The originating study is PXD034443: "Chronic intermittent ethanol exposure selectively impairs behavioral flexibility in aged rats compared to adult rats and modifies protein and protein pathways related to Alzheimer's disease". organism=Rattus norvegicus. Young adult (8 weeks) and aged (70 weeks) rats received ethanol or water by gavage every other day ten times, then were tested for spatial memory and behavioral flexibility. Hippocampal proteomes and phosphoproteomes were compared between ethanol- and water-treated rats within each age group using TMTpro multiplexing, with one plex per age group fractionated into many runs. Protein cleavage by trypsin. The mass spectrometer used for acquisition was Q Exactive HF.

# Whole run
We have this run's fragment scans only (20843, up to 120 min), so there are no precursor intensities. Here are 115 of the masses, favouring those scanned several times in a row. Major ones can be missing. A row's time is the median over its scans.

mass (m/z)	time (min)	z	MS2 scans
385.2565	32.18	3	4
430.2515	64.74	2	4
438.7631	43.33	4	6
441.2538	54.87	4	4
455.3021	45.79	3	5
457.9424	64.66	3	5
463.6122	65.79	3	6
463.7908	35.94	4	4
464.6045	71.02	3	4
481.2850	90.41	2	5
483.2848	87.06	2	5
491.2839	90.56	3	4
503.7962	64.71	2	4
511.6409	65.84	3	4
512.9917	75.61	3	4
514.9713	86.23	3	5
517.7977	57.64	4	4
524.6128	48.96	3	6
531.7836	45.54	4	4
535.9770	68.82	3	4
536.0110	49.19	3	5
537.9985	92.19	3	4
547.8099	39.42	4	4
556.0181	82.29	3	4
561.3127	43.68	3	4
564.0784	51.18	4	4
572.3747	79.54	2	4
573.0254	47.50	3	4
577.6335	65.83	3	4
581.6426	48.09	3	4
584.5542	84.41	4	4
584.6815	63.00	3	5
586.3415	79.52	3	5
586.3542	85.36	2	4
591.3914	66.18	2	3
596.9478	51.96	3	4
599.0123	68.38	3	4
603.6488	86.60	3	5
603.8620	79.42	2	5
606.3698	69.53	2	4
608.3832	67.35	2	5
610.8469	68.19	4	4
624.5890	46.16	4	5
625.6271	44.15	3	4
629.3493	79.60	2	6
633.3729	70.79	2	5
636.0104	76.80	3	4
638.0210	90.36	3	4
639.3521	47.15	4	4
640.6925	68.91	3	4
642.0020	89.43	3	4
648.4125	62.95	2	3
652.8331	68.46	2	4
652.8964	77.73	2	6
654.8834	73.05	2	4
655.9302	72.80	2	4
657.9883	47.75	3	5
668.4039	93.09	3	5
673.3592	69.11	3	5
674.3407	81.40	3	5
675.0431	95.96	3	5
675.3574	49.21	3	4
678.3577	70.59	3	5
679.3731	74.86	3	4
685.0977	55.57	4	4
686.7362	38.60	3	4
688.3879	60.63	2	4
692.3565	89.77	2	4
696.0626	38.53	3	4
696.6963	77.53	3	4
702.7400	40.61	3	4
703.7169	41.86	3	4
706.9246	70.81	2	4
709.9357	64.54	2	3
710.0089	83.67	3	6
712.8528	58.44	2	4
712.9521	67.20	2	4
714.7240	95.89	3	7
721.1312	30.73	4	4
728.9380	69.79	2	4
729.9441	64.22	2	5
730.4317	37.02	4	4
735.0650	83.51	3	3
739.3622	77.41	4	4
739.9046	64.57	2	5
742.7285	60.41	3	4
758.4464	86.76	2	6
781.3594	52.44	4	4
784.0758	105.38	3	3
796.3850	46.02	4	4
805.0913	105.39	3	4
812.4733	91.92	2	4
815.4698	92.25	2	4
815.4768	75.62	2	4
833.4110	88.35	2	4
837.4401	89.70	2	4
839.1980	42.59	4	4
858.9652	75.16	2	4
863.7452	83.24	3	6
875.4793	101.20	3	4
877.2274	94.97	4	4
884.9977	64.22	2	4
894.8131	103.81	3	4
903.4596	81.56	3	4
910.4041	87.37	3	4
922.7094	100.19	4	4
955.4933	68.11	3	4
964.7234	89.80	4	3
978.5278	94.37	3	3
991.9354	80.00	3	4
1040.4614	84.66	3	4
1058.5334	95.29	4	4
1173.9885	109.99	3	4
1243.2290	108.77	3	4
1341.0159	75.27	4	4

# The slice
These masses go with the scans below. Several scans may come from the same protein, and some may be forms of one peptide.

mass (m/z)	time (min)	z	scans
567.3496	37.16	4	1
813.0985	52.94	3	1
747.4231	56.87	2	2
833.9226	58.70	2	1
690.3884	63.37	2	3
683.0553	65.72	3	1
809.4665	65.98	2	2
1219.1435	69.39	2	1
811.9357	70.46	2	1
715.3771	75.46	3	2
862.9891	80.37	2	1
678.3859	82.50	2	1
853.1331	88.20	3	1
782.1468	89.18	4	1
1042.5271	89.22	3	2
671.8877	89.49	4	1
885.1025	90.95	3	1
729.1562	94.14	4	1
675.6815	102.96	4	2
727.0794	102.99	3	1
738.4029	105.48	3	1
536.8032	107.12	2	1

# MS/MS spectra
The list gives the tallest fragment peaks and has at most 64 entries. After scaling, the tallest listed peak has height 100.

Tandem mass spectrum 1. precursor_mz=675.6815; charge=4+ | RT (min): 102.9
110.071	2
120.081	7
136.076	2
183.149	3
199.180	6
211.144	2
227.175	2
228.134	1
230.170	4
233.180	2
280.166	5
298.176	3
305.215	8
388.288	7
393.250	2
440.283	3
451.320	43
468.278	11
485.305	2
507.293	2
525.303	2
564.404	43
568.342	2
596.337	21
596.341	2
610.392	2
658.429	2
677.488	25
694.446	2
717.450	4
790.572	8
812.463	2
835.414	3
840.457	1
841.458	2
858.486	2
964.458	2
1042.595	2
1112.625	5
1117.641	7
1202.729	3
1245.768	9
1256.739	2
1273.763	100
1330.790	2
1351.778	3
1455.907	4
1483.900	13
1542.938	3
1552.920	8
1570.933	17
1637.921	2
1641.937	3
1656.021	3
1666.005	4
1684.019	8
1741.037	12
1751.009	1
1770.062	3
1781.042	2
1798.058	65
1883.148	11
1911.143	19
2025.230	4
Explained peaks: 451.320 (y1 +K[TMTpro]), 564.404 (y2 +L), 677.488 (y3 +I), 790.572 (y4 +I), 468.278 (b1 +[TMTpro]-Y), 596.337 (b2 +Q), 840.457 (b4 +PF), 440.283 (a1), 568.342 (a2), 812.463 (a4), 228.134 (int(IGG)), 280.166 (int(PLS-H2O)), 298.176 (int(PLS)), 525.303 (int(PLSIGG)), 120.081 (imm(F)), 136.076 (imm(Y)), 305.215 (whole tag)
Match: [TMTpro]-YQPFK[TMTpro]PLSIGGIIILK[TMTpro] (0.90)

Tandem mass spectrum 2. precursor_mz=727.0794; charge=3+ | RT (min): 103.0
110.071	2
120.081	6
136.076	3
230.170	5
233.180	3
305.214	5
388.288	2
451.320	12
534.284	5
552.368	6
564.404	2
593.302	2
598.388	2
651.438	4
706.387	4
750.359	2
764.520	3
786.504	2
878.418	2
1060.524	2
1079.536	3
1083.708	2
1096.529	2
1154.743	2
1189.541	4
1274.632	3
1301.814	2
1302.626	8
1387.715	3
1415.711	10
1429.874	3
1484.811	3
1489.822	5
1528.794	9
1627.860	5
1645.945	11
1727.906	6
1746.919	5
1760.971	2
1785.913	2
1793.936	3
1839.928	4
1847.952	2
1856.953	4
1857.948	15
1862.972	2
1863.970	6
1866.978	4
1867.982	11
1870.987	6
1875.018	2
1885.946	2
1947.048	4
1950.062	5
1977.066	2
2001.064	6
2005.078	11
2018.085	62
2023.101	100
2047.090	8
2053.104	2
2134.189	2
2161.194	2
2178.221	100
Explained peaks: nothing assigned
Match: no reliable match

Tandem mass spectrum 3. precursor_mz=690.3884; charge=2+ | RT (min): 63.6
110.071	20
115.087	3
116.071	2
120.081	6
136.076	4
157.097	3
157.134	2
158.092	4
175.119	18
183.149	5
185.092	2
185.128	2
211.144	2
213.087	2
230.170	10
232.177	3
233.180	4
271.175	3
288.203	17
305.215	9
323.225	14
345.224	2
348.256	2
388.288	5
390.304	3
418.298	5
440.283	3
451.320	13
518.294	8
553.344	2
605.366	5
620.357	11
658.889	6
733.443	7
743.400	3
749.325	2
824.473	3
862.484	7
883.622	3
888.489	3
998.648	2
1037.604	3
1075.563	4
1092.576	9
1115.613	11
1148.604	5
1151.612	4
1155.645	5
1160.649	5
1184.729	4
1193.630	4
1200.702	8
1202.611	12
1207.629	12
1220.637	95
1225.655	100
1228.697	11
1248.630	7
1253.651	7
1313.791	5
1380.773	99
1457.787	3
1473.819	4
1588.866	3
Explained peaks: 175.119 (y1 +R), 288.203 (y2 +L), 518.294 (y4 +TE), 418.298 (b1 +[TMTpro]-I), 620.357 (b3 +SD), 733.443 (b4 +L), 862.484 (b5 +E), 1092.576 (b7 +TE), 158.092 (y1-NH3), 271.175 (y2-NH3), 743.400 (y6-NH3), 390.304 (a1), 305.215 (whole tag)
Match: [TMTpro]-ISDLETELR (0.90)

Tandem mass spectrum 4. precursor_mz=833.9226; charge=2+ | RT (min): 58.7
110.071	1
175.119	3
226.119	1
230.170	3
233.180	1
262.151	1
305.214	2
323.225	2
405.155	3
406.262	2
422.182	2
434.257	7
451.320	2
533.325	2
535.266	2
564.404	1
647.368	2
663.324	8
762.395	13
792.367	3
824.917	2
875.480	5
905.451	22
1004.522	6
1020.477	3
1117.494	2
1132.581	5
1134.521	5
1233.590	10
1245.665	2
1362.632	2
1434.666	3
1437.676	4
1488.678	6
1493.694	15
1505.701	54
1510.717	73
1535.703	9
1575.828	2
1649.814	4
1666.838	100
Explained peaks: 175.119 (y1 +R), 262.151 (y2 +S), 422.182 (y3 +C[Carbamidomethyl]), 535.266 (y4 +I), 663.324 (y5 +Q), 792.367 (y6 +E), 905.451 (y7 +I), 1020.477 (y8 +D), 1134.521 (y9 +N), 1233.590 (y10 +V), 434.257 (b1 +[TMTpro]-E), 533.325 (b2 +V), 647.368 (b3 +N), 762.395 (b4 +D), 875.480 (b5 +I), 1004.522 (b6 +E), 1132.581 (b7 +Q), 1245.665 (b8 +I), 405.155 (y3-NH3), 1117.494 (y9-NH3), 406.262 (a1), 824.917 (prec-H2O++), 1666.838 (prec), 305.214 (whole tag)
Match: [TMTpro]-EVNDIEQIC[Carbamidomethyl]SR (0.99)

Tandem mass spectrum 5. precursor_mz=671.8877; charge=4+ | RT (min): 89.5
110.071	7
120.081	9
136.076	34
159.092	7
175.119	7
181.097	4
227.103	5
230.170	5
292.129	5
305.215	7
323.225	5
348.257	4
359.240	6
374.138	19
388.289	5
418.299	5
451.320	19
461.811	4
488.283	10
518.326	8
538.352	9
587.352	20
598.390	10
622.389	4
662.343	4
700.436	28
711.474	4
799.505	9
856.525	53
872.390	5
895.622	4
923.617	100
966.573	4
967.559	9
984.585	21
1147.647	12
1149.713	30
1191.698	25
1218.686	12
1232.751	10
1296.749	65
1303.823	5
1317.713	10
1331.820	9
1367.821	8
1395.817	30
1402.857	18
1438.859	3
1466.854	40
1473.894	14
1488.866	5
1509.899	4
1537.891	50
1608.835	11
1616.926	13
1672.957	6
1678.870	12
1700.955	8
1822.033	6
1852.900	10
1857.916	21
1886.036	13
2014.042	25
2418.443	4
Explained peaks: 175.119 (y1 +R), 359.240 (y3 +LA), 488.283 (y4 +E), 587.352 (y5 +V), 700.436 (y6 +L), 799.505 (y7 +V), 856.525 (y8 +G), 984.585 (y9 +Q), 1147.647 (y10 +Y), 1218.686 (y11 +A), 923.617 (b3 +[TMTpro]-SVK[TMTpro]), 1149.713 (b5 +PE), 1296.749 (b6 +M[Oxidation]), 1395.817 (b7 +V), 1466.854 (b8 +A), 1537.891 (b9 +A), 1700.955 (b10 +Y), 1886.036 (b12 +QG), 966.573 (y9-H2O), 967.559 (y9-NH3), 1232.751 (b6-CH4SO), 1331.820 (b7-CH4SO), 1402.857 (b8-CH4SO), 1473.894 (b9-CH4SO), 1822.033 (b12-CH4SO), 895.622 (a3), 1367.821 (a7), 1438.859 (a8), 1509.899 (a9), 1672.957 (a10), 227.103 (int(PE)), 292.129 (int(YQ)), 374.138 (int(PEM[Oxidation])), 136.076 (imm(Y)), 305.215 (whole tag)
Match: [TMTpro]-SVK[TMTpro]PEM[Oxidation]VAAYQGVLVELAR (0.95)

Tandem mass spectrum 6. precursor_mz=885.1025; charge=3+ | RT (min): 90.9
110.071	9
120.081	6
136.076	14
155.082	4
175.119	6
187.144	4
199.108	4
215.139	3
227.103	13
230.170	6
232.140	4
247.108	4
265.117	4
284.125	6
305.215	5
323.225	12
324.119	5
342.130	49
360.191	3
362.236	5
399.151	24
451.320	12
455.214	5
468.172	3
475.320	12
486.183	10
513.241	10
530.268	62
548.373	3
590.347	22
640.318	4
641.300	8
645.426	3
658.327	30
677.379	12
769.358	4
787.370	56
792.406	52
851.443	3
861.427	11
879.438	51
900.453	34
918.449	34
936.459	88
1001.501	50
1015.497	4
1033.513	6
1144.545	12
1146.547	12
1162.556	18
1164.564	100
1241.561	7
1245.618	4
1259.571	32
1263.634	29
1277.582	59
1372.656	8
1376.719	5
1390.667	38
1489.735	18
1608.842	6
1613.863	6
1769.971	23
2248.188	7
Explained peaks: 175.119 (y1 +R), 232.140 (y2 +G), 530.268 (y5 +PSN), 658.327 (y6 +Q), 787.370 (y7 +E), 900.453 (y8 +I), 1001.501 (y9 +T), 1164.564 (y10 +Y), 1263.634 (y11 +V), 1376.719 (y12 +L), 362.236 (b1 +[TMTpro]-G), 475.320 (b2 +I), 590.347 (b3 +D), 677.379 (b4 +S), 792.406 (b5 +D), 879.438 (b6 +S), 936.459 (b7 +G), 1033.513 (b8 +P), 1162.556 (b9 +E), 1277.582 (b10 +D), 1390.667 (b11 +L), 1489.735 (b12 +V), 513.241 (y5-NH3), 640.318 (y6-H2O), 641.300 (y6-NH3), 769.358 (y7-H2O), 1245.618 (y11-H2O), 861.427 (b6-H2O), 918.449 (b7-H2O), 1015.497 (b8-H2O), 1144.545 (b9-H2O), 1259.571 (b10-H2O), 1372.656 (b11-H2O), 851.443 (a6), 155.082 (int(GP)), 187.144 (int(TI-CO)), 199.108 (int(PE-CO)), 215.139 (int(TI)), 227.103 (int(PE)), 247.108 (int(YT-H2O)), 265.117 (int(YT)), 284.125 (int(GPE)), 324.119 (int(PED-H2O)), 342.130 (int(PED)), 399.151 (int(GPED)), 455.214 (int(PEDL)), 136.076 (imm(Y)), 305.215 (whole tag)
Match: [TMTpro]-GIDSDSGPEDLVYTIEQPSNGR (0.99)

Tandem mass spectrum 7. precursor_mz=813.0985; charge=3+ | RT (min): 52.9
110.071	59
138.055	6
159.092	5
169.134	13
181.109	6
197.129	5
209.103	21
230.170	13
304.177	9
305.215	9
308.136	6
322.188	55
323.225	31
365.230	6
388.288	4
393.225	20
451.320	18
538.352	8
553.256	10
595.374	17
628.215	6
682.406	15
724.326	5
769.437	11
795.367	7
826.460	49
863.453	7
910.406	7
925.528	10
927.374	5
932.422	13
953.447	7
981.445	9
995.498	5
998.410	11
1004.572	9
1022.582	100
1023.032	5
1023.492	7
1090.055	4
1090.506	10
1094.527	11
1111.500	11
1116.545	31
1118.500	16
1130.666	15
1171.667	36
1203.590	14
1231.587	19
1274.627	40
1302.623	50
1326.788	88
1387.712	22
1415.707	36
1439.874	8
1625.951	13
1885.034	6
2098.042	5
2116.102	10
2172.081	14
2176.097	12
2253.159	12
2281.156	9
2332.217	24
Explained peaks: 451.320 (y1 +K[TMTpro]), 538.352 (y2 +S), 595.374 (y3 +G), 682.406 (y4 +S), 769.437 (y5 +S), 826.460 (y6 +G), 925.528 (y7 +V), 1022.582 (y8 +P), 1116.545 (b8), 1302.623 (b9 +W), 1415.707 (b10 +I), 1004.572 (y8-H2O), 1274.627 (a9), 1387.712 (a10), 110.071 (imm(H)), 159.092 (imm(W)), 305.215 (whole tag)
Match: [TMTpro]-LAHAC[Carbamidomethyl]GSDWIPVGSSGSK[TMTpro] (0.99)

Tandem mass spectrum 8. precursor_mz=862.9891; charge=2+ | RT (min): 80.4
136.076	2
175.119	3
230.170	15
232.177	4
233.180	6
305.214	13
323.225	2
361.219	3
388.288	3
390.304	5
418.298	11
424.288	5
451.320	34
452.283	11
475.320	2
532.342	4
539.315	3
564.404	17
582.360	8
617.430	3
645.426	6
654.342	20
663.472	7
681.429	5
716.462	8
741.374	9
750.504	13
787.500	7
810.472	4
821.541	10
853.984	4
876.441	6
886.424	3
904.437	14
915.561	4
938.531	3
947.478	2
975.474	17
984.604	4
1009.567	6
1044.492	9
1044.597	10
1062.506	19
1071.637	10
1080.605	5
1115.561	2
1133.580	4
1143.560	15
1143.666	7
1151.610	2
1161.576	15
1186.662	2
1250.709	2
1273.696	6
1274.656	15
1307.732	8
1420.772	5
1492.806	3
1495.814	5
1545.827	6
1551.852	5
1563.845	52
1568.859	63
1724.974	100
Explained peaks: 451.320 (y1 +K[TMTpro]), 564.404 (y2 +I), 663.472 (y3 +V), 750.504 (y4 +S), 821.541 (y5 +A), 984.604 (y6 +Y), 1071.637 (y7 +S), 1186.662 (y8 +D), 1273.696 (y9 +S), 452.283 (b1 +[TMTpro]-F), 539.315 (b2 +S), 654.342 (b3 +D), 741.374 (b4 +S), 904.437 (b5 +Y), 975.474 (b6 +A), 1062.506 (b7 +S), 1161.576 (b8 +V), 1274.656 (b9 +I), 886.424 (b5-H2O), 1044.492 (b7-H2O), 1143.560 (b8-H2O), 424.288 (a1), 876.441 (a5), 947.478 (a6), 1133.580 (a8), 853.984 (prec-H2O++), 1724.974 (prec), 136.076 (imm(Y)), 305.214 (whole tag)
Match: [TMTpro]-FSDSYASVIK[TMTpro] (0.99)

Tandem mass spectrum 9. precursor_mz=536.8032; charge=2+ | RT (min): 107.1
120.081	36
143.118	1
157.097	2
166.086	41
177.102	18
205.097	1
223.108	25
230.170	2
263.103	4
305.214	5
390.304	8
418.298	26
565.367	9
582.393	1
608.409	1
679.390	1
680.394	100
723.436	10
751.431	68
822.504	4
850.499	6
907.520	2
Explained peaks: 166.086 (y1 +F), 223.108 (y2 +G), 418.298 (b1 +[TMTpro]-I), 565.367 (b2 +F), 680.394 (b3 +D), 751.431 (b4 +A), 850.499 (b5 +V), 907.520 (b6 +G), 205.097 (y2-H2O), 390.304 (a1), 723.436 (a4), 822.504 (a5), 157.097 (int(VG)), 263.103 (int(FD)), 120.081 (imm(F)), 305.214 (whole tag)
Match: [TMTpro]-IFDAVGF (0.99)

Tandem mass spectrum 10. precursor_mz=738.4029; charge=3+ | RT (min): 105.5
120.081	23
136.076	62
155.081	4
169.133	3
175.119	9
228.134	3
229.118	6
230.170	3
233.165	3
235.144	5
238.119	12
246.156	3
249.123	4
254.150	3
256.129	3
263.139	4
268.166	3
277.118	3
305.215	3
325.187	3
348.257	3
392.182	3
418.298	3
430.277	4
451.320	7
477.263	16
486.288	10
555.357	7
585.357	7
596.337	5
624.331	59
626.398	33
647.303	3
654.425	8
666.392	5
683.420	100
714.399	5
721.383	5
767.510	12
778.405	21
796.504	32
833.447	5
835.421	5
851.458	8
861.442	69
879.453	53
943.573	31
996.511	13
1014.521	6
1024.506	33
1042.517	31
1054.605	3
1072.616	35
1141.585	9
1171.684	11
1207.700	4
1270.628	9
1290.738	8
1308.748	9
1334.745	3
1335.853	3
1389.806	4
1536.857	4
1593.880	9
Explained peaks: 175.119 (y1 +R), 246.156 (y2 +A), 430.277 (y4 +AL), 626.398 (y6 +PV), 683.420 (y7 +G), 796.504 (y8 +L), 943.573 (y9 +F), 1072.616 (y10 +E), 1171.684 (y11 +V), 1334.745 (y12 +Y), 477.263 (b2 +[TMTpro]-GD), 624.331 (b3 +F), 721.383 (b4 +P), 778.405 (b5 +G), 879.453 (b6 +T), 1042.517 (b7 +Y), 1141.585 (b8 +V), 1270.628 (b9 +E), 666.392 (y7-NH3), 1054.605 (y10-H2O), 861.442 (b6-H2O), 1024.506 (b7-H2O), 596.337 (a3), 851.458 (a6), 1014.521 (a7), 155.081 (int(PG)), 229.118 (int(VE)), 235.144 (int(YV-CO)), 238.119 (int(PGT-H2O)), 249.123 (int(EF-CO)), 254.150 (int(GPV)), 256.129 (int(PGT)), 263.139 (int(YV)), 268.166 (int(LGP)), 277.118 (int(EF)), 325.187 (int(GPVA)), 392.182 (int(YVE)), 647.303 (int(PGTYVE)), 120.081 (imm(F)), 136.076 (imm(Y)), 305.215 (whole tag)
Match: [TMTpro]-GDFPGTYVEFLGPVALAR (0.90)

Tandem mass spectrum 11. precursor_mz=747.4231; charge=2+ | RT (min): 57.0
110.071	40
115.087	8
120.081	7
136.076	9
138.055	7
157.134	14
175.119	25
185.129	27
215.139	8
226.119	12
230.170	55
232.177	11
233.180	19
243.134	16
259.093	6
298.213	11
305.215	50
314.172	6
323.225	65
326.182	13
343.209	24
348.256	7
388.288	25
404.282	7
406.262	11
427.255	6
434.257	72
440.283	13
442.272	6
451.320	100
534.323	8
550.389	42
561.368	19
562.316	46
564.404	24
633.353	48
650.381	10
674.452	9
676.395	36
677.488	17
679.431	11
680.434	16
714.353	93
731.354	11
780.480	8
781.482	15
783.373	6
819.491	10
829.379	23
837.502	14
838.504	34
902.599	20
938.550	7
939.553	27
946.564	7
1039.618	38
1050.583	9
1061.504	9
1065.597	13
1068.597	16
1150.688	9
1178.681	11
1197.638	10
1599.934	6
Explained peaks: 451.320 (y1 +K[TMTpro]), 550.389 (y2 +V), 679.431 (y3 +E), 780.480 (y4 +T), 837.502 (y5 +G), 938.550 (y6 +T), 185.129 (b2 +LA), 298.213 (b3 +L), 427.255 (b4 +E), 819.491 (y5-H2O), 157.134 (a2), 314.172 (int(ALE)), 305.215 (whole tag)
Match: LALEETGTEVK[TMTpro] (0.99)

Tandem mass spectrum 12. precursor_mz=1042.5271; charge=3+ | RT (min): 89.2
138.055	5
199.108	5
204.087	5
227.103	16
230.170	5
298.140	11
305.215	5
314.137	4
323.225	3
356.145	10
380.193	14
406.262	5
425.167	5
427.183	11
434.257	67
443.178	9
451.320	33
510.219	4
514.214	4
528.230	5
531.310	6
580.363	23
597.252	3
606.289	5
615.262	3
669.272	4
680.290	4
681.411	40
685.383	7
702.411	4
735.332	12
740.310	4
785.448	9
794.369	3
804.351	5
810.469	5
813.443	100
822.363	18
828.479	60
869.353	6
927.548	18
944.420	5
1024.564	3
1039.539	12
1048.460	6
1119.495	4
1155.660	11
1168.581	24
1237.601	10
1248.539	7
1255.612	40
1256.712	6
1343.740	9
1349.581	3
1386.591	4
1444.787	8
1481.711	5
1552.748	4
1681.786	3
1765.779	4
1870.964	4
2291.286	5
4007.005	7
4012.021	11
Explained peaks: 451.320 (y1 +K[TMTpro]), 580.363 (y2 +E), 681.411 (y3 +T), 828.479 (y4 +F), 927.548 (y5 +V), 1155.660 (y7 +LD), 1256.712 (y8 +T), 1343.740 (y9 +S), 1444.787 (y10 +T), 1870.964 (y14), 434.257 (b1 +[TMTpro]-E), 531.310 (b2 +P), 685.383 (b4 +PG), 813.443 (b5 +Q), 1039.539 (b7 +PE), 1168.581 (b8 +E), 1255.612 (b9 +S), 1481.711 (b11 +PE), 1552.748 (b12 +A), 1681.786 (b13 +E), 810.469 (y4-H2O), 1024.564 (y6-H2O), 1237.601 (b9-H2O), 406.262 (a1), 785.448 (a5), 199.108 (int(PE-CO)), 227.103 (int(PE)), 298.140 (int(PEA)), 314.137 (int(ESP)), 356.145 (int(PEE)), 380.193 (int(PPGQ)), 427.183 (int(PEAE)), 443.178 (int(PEES)), 528.230 (int(PEAET)), 606.289 (int(PPGQPE)), 615.262 (int(PEAETS)), 669.272 (int(PEESPE)), 305.215 (whole tag)
Match: [TMTpro]-EPPGQPEESPEAETSTLDVFTEK[TMTpro] (0.99)

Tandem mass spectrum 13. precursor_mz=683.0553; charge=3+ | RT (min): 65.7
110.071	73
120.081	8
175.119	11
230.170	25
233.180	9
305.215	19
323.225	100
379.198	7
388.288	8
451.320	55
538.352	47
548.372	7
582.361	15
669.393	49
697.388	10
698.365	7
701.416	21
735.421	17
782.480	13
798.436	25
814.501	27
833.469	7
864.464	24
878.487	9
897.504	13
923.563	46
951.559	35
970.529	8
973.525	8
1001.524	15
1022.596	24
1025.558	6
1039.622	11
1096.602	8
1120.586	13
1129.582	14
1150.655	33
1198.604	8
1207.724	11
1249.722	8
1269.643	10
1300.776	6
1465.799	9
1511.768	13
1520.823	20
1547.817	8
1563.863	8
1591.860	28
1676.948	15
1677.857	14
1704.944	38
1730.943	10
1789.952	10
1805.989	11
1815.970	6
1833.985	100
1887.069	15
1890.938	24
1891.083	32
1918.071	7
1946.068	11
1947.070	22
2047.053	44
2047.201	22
Explained peaks: 451.320 (y1 +K[TMTpro]), 582.361 (y2 +M), 697.388 (y3 +D), 798.436 (y4 +T), 897.504 (y5 +V), 1025.558 (y6 +Q), 1096.602 (y7 +A), 701.416 (b4), 814.501 (b5 +L), 951.559 (b6 +H), 1022.596 (b7 +A), 1150.655 (b8 +Q), 1249.722 (b9 +V), 1465.799 (b11 +TD), 923.563 (a6), 110.071 (imm(H)), 305.215 (whole tag)
Match: [TMTpro]-Q[Ammonia-loss]IATLHAQVTDMK[TMTpro] (0.70)

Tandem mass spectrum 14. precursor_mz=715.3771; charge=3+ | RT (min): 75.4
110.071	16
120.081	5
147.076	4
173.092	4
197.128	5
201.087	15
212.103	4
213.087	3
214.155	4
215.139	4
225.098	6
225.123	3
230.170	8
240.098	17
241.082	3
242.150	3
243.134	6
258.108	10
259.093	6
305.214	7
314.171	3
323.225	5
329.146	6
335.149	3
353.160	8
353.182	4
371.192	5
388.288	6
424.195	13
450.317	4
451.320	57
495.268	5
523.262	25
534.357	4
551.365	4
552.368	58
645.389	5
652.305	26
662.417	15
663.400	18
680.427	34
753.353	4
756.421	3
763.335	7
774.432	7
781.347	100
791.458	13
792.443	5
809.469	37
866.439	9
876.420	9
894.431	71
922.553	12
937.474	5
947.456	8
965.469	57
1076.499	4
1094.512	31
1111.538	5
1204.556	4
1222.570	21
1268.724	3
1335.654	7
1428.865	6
Explained peaks: 451.320 (y1 +K[TMTpro]), 552.368 (y2 +T), 680.427 (y3 +Q), 809.469 (y4 +E), 922.553 (y5 +L), 225.098 (b2 +HS), 353.160 (b3 +Q), 424.195 (b4 +A), 523.262 (b5 +V), 652.305 (b6 +E), 781.347 (b7 +E), 894.431 (b8 +L), 965.469 (b9 +A), 1094.512 (b10 +E), 1222.570 (b11 +Q), 1335.654 (b12 +L), 534.357 (y2-H2O), 662.417 (y3-H2O), 663.400 (y3-NH3), 791.458 (y4-H2O), 792.443 (y4-NH3), 335.149 (b3-H2O), 763.335 (b7-H2O), 876.420 (b8-H2O), 947.456 (b9-H2O), 1076.499 (b10-H2O), 1204.556 (b11-H2O), 495.268 (a5), 753.353 (a7), 866.439 (a8), 937.474 (a9), 173.092 (int(AE-CO)), 201.087 (int(AE)), 214.155 (int(QL-CO)), 215.139 (int(EL-CO)), 225.123 (int(EL-H2O)), 240.098 (int(EQ-H2O)), 241.082 (int(EE-H2O)), 242.150 (int(QL)), 243.134 (int(EL)), 258.108 (int(EQ)), 259.093 (int(EE)), 314.171 (int(ELA)), 329.146 (int(AEQ)), 353.182 (int(EQL-H2O)), 371.192 (int(EQL)), 110.071 (imm(H)), 305.214 (whole tag)
Match: HSQAVEELAEQLEQTK[TMTpro] (0.99)

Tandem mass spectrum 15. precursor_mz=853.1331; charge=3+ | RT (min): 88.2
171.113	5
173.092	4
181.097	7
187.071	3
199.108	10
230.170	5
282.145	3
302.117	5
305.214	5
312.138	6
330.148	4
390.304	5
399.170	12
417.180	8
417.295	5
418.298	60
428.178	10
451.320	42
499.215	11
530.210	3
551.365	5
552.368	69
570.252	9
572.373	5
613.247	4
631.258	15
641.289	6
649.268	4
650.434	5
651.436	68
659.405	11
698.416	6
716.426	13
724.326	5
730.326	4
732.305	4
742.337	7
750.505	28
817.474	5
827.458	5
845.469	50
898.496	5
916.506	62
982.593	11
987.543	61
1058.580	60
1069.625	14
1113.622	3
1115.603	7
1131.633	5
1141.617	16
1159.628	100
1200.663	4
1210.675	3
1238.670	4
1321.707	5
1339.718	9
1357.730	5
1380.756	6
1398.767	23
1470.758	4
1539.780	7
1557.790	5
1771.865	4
Explained peaks: 451.320 (y1 +K[TMTpro]), 552.368 (y2 +T), 651.436 (y3 +V), 750.505 (y4 +V), 982.593 (y6 +MT), 1069.625 (y7 +S), 1200.663 (y8 +M), 1398.767 (y10 +PT), 418.298 (b1 +[TMTpro]-L), 572.373 (b3 +PG), 659.405 (b4 +S), 716.426 (b5 +G), 845.469 (b6 +E), 916.506 (b7 +A), 987.543 (b8 +A), 1058.580 (b9 +A), 1159.628 (b10 +T), 1357.730 (b12 +PT), 1380.756 (y10-H2O), 698.416 (b5-H2O), 827.458 (b6-H2O), 898.496 (b7-H2O), 1141.617 (b10-H2O), 1238.670 (b11-H2O), 1339.718 (b12-H2O), 1470.758 (b13-H2O), 1557.790 (b14-H2O), 390.304 (a1), 817.474 (a6), 1131.633 (a10), 171.113 (int(TP-CO)), 173.092 (int(AT)), 181.097 (int(TP-H2O)), 187.071 (int(GE)), 199.108 (int(TP)), 312.138 (int(PTM-H2O)), 330.148 (int(PTM)), 417.180 (int(PTMS)), 428.178 (int(PGSGE)), 499.215 (int(PGSGEA)), 649.268 (int(PTMSMT)), 305.214 (whole tag)
Match: [TMTpro]-LPGSGEAAATPTMSMTVVTK[TMTpro] (0.99)

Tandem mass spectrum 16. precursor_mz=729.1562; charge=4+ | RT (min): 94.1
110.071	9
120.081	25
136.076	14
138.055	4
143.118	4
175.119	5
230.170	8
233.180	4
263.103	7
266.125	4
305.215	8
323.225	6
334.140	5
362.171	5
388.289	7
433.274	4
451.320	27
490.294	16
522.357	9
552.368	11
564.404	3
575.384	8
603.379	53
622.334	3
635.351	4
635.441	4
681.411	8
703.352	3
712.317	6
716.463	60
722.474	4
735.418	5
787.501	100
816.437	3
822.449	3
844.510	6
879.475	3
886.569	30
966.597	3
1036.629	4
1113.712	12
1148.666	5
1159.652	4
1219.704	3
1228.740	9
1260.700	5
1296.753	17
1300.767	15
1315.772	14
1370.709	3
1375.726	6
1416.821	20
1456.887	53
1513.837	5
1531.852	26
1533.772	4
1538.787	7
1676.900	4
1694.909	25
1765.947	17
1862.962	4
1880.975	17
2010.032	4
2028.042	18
Explained peaks: 451.320 (y1 +K[TMTpro]), 552.368 (y2 +T), 681.411 (y3 +E), 1113.712 (y4 +K[TMTpro]), 1228.740 (y5 +D), 1315.772 (y6 +S), 1416.821 (y7 +T), 1531.852 (y8 +D), 1694.909 (y9 +Y), 1765.947 (y10 +A), 1880.975 (y11 +D), 2028.042 (y12 +F), 433.274 (b1 +[TMTpro]-Q), 490.294 (b2 +G), 603.379 (b3 +L), 716.463 (b4 +L), 787.501 (b5 +A), 886.569 (b6 +V), 1148.666 (b8 +FD), 1219.704 (b9 +A), 1513.837 (y8-H2O), 1676.900 (y9-H2O), 1862.962 (y11-H2O), 2010.032 (y12-H2O), 575.384 (a3), 263.103 (int(FD)), 334.140 (int(FDA)), 362.171 (int(VFD)), 120.081 (imm(F)), 136.076 (imm(Y)), 305.215 (whole tag)
Match: [TMTpro]-QGLLAVFDAYDTSDK[TMTpro]ETK[TMTpro] (0.99)

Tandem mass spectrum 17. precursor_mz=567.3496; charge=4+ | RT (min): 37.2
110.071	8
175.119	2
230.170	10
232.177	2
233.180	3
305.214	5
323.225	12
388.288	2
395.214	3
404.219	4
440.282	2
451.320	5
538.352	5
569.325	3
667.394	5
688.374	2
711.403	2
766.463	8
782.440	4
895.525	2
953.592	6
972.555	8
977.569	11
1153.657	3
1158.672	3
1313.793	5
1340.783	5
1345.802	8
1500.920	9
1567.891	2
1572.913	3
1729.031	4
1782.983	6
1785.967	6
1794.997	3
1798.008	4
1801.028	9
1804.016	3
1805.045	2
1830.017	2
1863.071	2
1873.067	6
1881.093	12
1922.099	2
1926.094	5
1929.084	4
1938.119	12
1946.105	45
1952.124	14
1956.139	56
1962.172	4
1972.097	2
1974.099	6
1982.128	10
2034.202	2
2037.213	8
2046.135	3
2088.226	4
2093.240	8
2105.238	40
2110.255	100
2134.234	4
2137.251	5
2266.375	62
Explained peaks: 451.320 (y1 +K[TMTpro]), 538.352 (y2 +S), 667.394 (y3 +E), 766.463 (y4 +V), 1313.793 (y6 +K[TMTpro]D), 953.592 (b3 +[TMTpro]-TK[TMTpro]D), 1500.920 (b5 +K[TMTpro]D), 1729.031 (b7 +VE), 2266.375 (prec), 305.214 (whole tag)
Match: [TMTpro]-TK[TMTpro]DK[TMTpro]DVESK[TMTpro] (0.90)

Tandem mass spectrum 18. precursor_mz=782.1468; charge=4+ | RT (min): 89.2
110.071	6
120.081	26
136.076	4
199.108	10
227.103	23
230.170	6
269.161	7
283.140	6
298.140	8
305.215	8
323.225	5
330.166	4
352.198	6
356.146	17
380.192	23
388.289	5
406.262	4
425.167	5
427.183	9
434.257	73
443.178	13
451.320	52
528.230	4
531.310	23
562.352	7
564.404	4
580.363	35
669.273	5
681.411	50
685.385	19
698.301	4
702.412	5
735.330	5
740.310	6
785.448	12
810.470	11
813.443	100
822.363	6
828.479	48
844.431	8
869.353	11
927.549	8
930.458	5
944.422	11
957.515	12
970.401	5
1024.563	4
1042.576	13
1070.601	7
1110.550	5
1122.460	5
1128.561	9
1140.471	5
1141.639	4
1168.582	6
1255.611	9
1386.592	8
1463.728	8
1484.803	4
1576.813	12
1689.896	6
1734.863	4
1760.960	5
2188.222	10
Same neutral mass as scan 12, at another charge and at about the same time. Recurring here: that scan's b5, b8, b9, y1, y2, y3, y4 and y5.
Explained peaks: 451.320 (y1 +K[TMTpro]), 580.363 (y2 +E), 681.411 (y3 +T), 828.479 (y4 +F), 927.549 (y5 +V), 1042.576 (y6 +D), 434.257 (b1 +[TMTpro]-E), 531.310 (b2 +P), 685.385 (b4 +PG), 813.443 (b5 +Q), 1168.582 (b8 +PEE), 1255.611 (b9 +S), 562.352 (y2-H2O), 810.470 (y4-H2O), 1024.563 (y6-H2O), 406.262 (a1), 785.448 (a5), 199.108 (int(PE-CO)), 227.103 (int(PE)), 283.140 (int(PGQ)), 298.140 (int(PEA)), 330.166 (int(TLD)), 356.146 (int(PEE)), 380.192 (int(PPGQ)), 427.183 (int(PEAE)), 443.178 (int(PEES)), 528.230 (int(PEAET)), 669.273 (int(PEESPE)), 120.081 (imm(F)), 305.215 (whole tag)
Match: [TMTpro]-EPPGQPEESPEAETSTLDVFTEK[TMTpro] (0.99)

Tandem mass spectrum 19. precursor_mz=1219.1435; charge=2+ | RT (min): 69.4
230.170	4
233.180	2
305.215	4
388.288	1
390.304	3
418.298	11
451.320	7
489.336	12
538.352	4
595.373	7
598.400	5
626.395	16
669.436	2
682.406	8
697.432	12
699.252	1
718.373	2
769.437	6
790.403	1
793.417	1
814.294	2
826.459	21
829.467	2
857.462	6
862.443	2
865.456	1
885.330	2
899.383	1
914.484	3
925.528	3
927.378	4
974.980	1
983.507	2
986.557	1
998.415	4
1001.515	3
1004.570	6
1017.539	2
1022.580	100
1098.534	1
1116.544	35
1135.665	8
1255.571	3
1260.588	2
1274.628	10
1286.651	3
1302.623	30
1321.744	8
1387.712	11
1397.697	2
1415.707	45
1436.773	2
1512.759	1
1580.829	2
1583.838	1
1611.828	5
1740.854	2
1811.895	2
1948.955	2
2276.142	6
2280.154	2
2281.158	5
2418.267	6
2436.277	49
The same neutral mass as scan 7, in a different charge state, but 16 min later. The peaks in common include scan 7's y1, y2, y3, y4, y5, y6, y7 and y8.
Explained peaks: 451.320 (y1 +K[TMTpro]), 538.352 (y2 +S), 595.373 (y3 +G), 682.406 (y4 +S), 769.437 (y5 +S), 826.459 (y6 +G), 925.528 (y7 +V), 1022.580 (y8 +P), 1135.665 (y9 +I), 1321.744 (y10 +W), 1436.773 (y11 +D), 1580.829 (y13 +GS), 1740.854 (y14 +C[Carbamidomethyl]), 1811.895 (y15 +A), 1948.955 (y16 +H), 974.980 (y16++), 418.298 (b1 +[TMTpro]-L), 489.336 (b2 +A), 626.395 (b3 +H), 697.432 (b4 +A), 857.462 (b5 +C[Carbamidomethyl]), 914.484 (b6 +G), 1001.515 (b7 +S), 1116.544 (b8 +D), 1302.623 (b9 +W), 1415.707 (b10 +I), 1512.759 (b11 +P), 1611.828 (b12 +V), 1004.570 (y8-H2O), 983.507 (b7-H2O), 1098.534 (b8-H2O), 1397.697 (b10-H2O), 390.304 (a1), 598.400 (a3), 669.436 (a4), 829.467 (a5), 1274.628 (a9), 1387.712 (a10), 1583.838 (a12), 305.215 (whole tag)
Match: [TMTpro]-LAHAC[Carbamidomethyl]GSDWIPVGSSGSK[TMTpro] (0.99)

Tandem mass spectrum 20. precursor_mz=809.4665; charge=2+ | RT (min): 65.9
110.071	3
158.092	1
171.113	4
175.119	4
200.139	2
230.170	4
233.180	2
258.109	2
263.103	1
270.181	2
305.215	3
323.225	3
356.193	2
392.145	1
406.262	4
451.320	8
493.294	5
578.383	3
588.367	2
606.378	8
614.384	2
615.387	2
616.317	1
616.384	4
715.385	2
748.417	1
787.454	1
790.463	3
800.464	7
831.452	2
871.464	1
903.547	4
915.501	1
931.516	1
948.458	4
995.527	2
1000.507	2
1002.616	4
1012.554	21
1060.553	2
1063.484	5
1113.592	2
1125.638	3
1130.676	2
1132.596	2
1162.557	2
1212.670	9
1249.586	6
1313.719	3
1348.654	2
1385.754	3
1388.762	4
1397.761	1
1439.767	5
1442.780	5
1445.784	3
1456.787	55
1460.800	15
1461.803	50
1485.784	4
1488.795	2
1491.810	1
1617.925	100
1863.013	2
Explained peaks: 175.119 (y1 +R), 616.317 (y5), 715.385 (y6 +V), 915.501 (y8 +SL), 1012.554 (y9 +P), 1125.638 (y10 +L), 1212.670 (y11 +S), 406.262 (b1 +[TMTpro]-T), 493.294 (b2 +S), 606.378 (b3 +L), 790.463 (b5 +PS), 903.547 (b6 +L), 1002.616 (b7 +V), 1130.676 (b8 +Q), 158.092 (y1-NH3), 995.527 (y9-NH3), 588.367 (b3-H2O), 578.383 (a3), 800.464 (prec-H2O++), 1617.925 (prec), 356.193 (int(VQQ)), 305.215 (whole tag)
Match: [TMTpro]-TSLPSLVQQQGR (0.99)

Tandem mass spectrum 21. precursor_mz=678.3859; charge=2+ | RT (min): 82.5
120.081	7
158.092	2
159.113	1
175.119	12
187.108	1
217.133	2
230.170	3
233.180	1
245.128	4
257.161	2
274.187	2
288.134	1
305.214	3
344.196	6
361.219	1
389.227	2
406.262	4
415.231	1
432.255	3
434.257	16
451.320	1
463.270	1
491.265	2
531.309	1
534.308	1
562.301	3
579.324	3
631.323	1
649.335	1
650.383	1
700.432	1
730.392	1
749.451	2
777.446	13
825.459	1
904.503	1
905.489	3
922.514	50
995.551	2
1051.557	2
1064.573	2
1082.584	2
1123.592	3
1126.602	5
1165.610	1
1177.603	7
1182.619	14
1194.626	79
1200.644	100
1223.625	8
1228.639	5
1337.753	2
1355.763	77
Explained peaks: 175.119 (y1 +R), 274.187 (y2 +V), 361.219 (y3 +S), 432.255 (y4 +A), 579.324 (y5 +F), 825.459 (y7 +FV), 922.514 (y8 +P), 434.257 (b1 +[TMTpro]-E), 531.309 (b2 +P), 777.446 (b4 +FV), 995.551 (b6 +FA), 1082.584 (b7 +S), 158.092 (y1-NH3), 257.161 (y2-NH3), 344.196 (y3-NH3), 415.231 (y4-NH3), 562.301 (y5-NH3), 904.503 (y8-H2O), 905.489 (y8-NH3), 1064.573 (b7-H2O), 406.262 (a1), 650.383 (a3), 749.451 (a4), 1355.763 (prec), 491.265 (int(PFVF)), 649.335 (int(PFVFAS)), 120.081 (imm(F)), 305.214 (whole tag)
Match: [TMTpro]-EPFVFASVR (0.99)

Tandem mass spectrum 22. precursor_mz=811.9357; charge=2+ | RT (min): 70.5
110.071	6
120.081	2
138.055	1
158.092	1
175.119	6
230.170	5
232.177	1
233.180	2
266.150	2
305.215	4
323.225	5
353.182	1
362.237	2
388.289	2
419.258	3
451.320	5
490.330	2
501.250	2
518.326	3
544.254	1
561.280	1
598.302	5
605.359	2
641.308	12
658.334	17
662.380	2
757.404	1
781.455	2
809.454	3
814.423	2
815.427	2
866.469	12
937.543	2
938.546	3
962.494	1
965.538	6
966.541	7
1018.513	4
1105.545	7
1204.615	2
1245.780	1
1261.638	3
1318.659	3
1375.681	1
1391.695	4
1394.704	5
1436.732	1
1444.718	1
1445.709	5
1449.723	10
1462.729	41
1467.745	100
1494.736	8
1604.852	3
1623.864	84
Explained peaks: 175.119 (y1 +R), 561.280 (y5), 658.334 (y6 +P), 757.404 (y7 +V), 814.423 (y8 +G), 1018.513 (y10 +GF), 1105.545 (y11 +S), 1204.615 (y12 +V), 1261.638 (y13 +G), 362.237 (b1 +[TMTpro]-G), 419.258 (b2 +G), 518.326 (b3 +V), 605.359 (b4 +S), 662.380 (b5 +G), 809.454 (b6 +F), 866.469 (b7 +G), 965.538 (b8 +V), 158.092 (y1-NH3), 544.254 (y5-NH3), 641.308 (y6-NH3), 501.250 (y10-NH3++), 490.330 (a3), 781.455 (a6), 937.543 (a8), 266.150 (int(PPA)), 353.182 (int(PPAS)), 120.081 (imm(F)), 305.215 (whole tag), 938.546 (a8 13C), 966.541 (b8 13C)
Match: [TMTpro]-GGVSGFGVPPASMR (0.99)

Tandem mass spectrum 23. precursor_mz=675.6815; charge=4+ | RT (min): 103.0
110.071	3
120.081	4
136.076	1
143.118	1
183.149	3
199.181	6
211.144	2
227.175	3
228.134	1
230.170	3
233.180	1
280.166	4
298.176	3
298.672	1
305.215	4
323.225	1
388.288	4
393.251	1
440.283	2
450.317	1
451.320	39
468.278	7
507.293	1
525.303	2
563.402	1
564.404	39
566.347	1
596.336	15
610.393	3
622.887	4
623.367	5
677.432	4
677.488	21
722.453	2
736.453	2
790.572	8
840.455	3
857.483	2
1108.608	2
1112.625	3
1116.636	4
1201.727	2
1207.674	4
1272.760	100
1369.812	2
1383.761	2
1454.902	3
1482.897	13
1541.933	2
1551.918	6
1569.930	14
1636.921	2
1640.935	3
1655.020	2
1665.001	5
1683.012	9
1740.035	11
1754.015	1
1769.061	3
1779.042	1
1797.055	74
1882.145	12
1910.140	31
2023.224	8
Same precursor as scan 1 and at about the same time. Recurring here: that scan's b1, b2, b4, y1, y2, y3 and y4.
Explained peaks: 451.320 (y1 +K[TMTpro]), 564.404 (y2 +L), 677.488 (y3 +I), 790.572 (y4 +I), 468.278 (b1 +[TMTpro]-Y), 596.336 (b2 +Q), 840.455 (b4 +PF), 1272.760 (b5 +K[TMTpro]), 1369.812 (b6 +P), 1482.897 (b7 +L), 1569.930 (b8 +S), 1683.012 (b9 +I), 1740.035 (b10 +G), 1797.055 (b11 +G), 1910.140 (b12 +I), 2023.224 (b13 +I), 1551.918 (b8-H2O), 1665.001 (b9-H2O), 1779.042 (b11-H2O), 440.283 (a1), 1454.902 (a7), 1541.933 (a8), 1655.020 (a9), 1769.061 (a11), 1882.145 (a12), 183.149 (int(PL-CO)), 199.181 (int(II-CO)), 211.144 (int(PL)), 227.175 (int(II)), 228.134 (int(IGG)), 280.166 (int(PLS-H2O)), 298.176 (int(PLS)), 525.303 (int(PLSIGG)), 677.432 (int(PFK[TMTpro])), 120.081 (imm(F)), 136.076 (imm(Y)), 305.215 (whole tag)
Match: [TMTpro]-YQPFK[TMTpro]PLSIGGIIILK[TMTpro] (0.99)

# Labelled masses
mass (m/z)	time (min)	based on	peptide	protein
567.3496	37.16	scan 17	[TMTpro]-TK[TMTpro]DK[TMTpro]DVESK[TMTpro]	Pacs2
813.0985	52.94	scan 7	[TMTpro]-LAHAC[Carbamidomethyl]GSDWIPVGSSGSK[TMTpro]	Ncdn
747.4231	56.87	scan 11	LALEETGTEVK[TMTpro]	Ncdn
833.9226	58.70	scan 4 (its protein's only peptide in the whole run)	[TMTpro]-EVNDIEQIC[Carbamidomethyl]SR	Xpnpep3 (rests on one peptide)
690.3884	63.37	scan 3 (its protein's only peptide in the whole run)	[TMTpro]-ISDLETELR	Odf2l (rests on one peptide)
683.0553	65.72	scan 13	[TMTpro]-Q[Ammonia-loss]IATLHAQVTDMK[TMTpro] (uncertain)	Myh9, if the peptide is right
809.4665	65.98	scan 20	[TMTpro]-TSLPSLVQQQGR	Ncdn
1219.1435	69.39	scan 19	[TMTpro]-LAHAC[Carbamidomethyl]GSDWIPVGSSGSK[TMTpro]	Ncdn
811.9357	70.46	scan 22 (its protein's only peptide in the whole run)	[TMTpro]-GGVSGFGVPPASMR	Derlin (A0ABK0LU34) (rests on one peptide)
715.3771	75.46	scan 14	HSQAVEELAEQLEQTK[TMTpro]	Myh9
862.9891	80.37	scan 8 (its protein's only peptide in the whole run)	[TMTpro]-FSDSYASVIK[TMTpro]	Ctps1 (rests on one peptide)
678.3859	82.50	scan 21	[TMTpro]-EPFVFASVR	Ncdn
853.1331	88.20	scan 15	[TMTpro]-LPGSGEAAATPTMSMTVVTK[TMTpro]	Pacs2
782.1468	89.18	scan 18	[TMTpro]-EPPGQPEESPEAETSTLDVFTEK[TMTpro]	Pacs2
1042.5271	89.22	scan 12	[TMTpro]-EPPGQPEESPEAETSTLDVFTEK[TMTpro]	Pacs2
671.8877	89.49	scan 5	[TMTpro]-SVK[TMTpro]PEM[Oxidation]VAAYQGVLVELAR	Ncdn
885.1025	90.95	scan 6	[TMTpro]-GIDSDSGPEDLVYTIEQPSNGR	Cspg4
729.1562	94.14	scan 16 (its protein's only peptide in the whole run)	[TMTpro]-QGLLAVFDAYDTSDK[TMTpro]ETK[TMTpro]	Lama1 (rests on one peptide)
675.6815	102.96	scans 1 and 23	[TMTpro]-YQPFK[TMTpro]PLSIGGIIILK[TMTpro]	Psmd1
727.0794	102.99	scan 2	unknown	-
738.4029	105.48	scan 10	[TMTpro]-GDFPGTYVEFLGPVALAR	-
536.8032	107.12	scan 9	[TMTpro]-IFDAVGF	Ncdn

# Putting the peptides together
- Scans 5, 7, 9, 11, 19, 20 and 21: 6 peptides of Neurochondrin (Ncdn, O35095). These scans cover residues 76-82, 288-305, 320-330, 389-397, 551-562 and 678-696 of its 729 residues.
- Scans 12, 15, 17 and 18: 3 peptides of Phosphofurin acidic cluster sorting protein 2 (Pacs2, D3ZJG4). These scans cover residues 382-404, 801-820 and 833-841 of its 902 residues.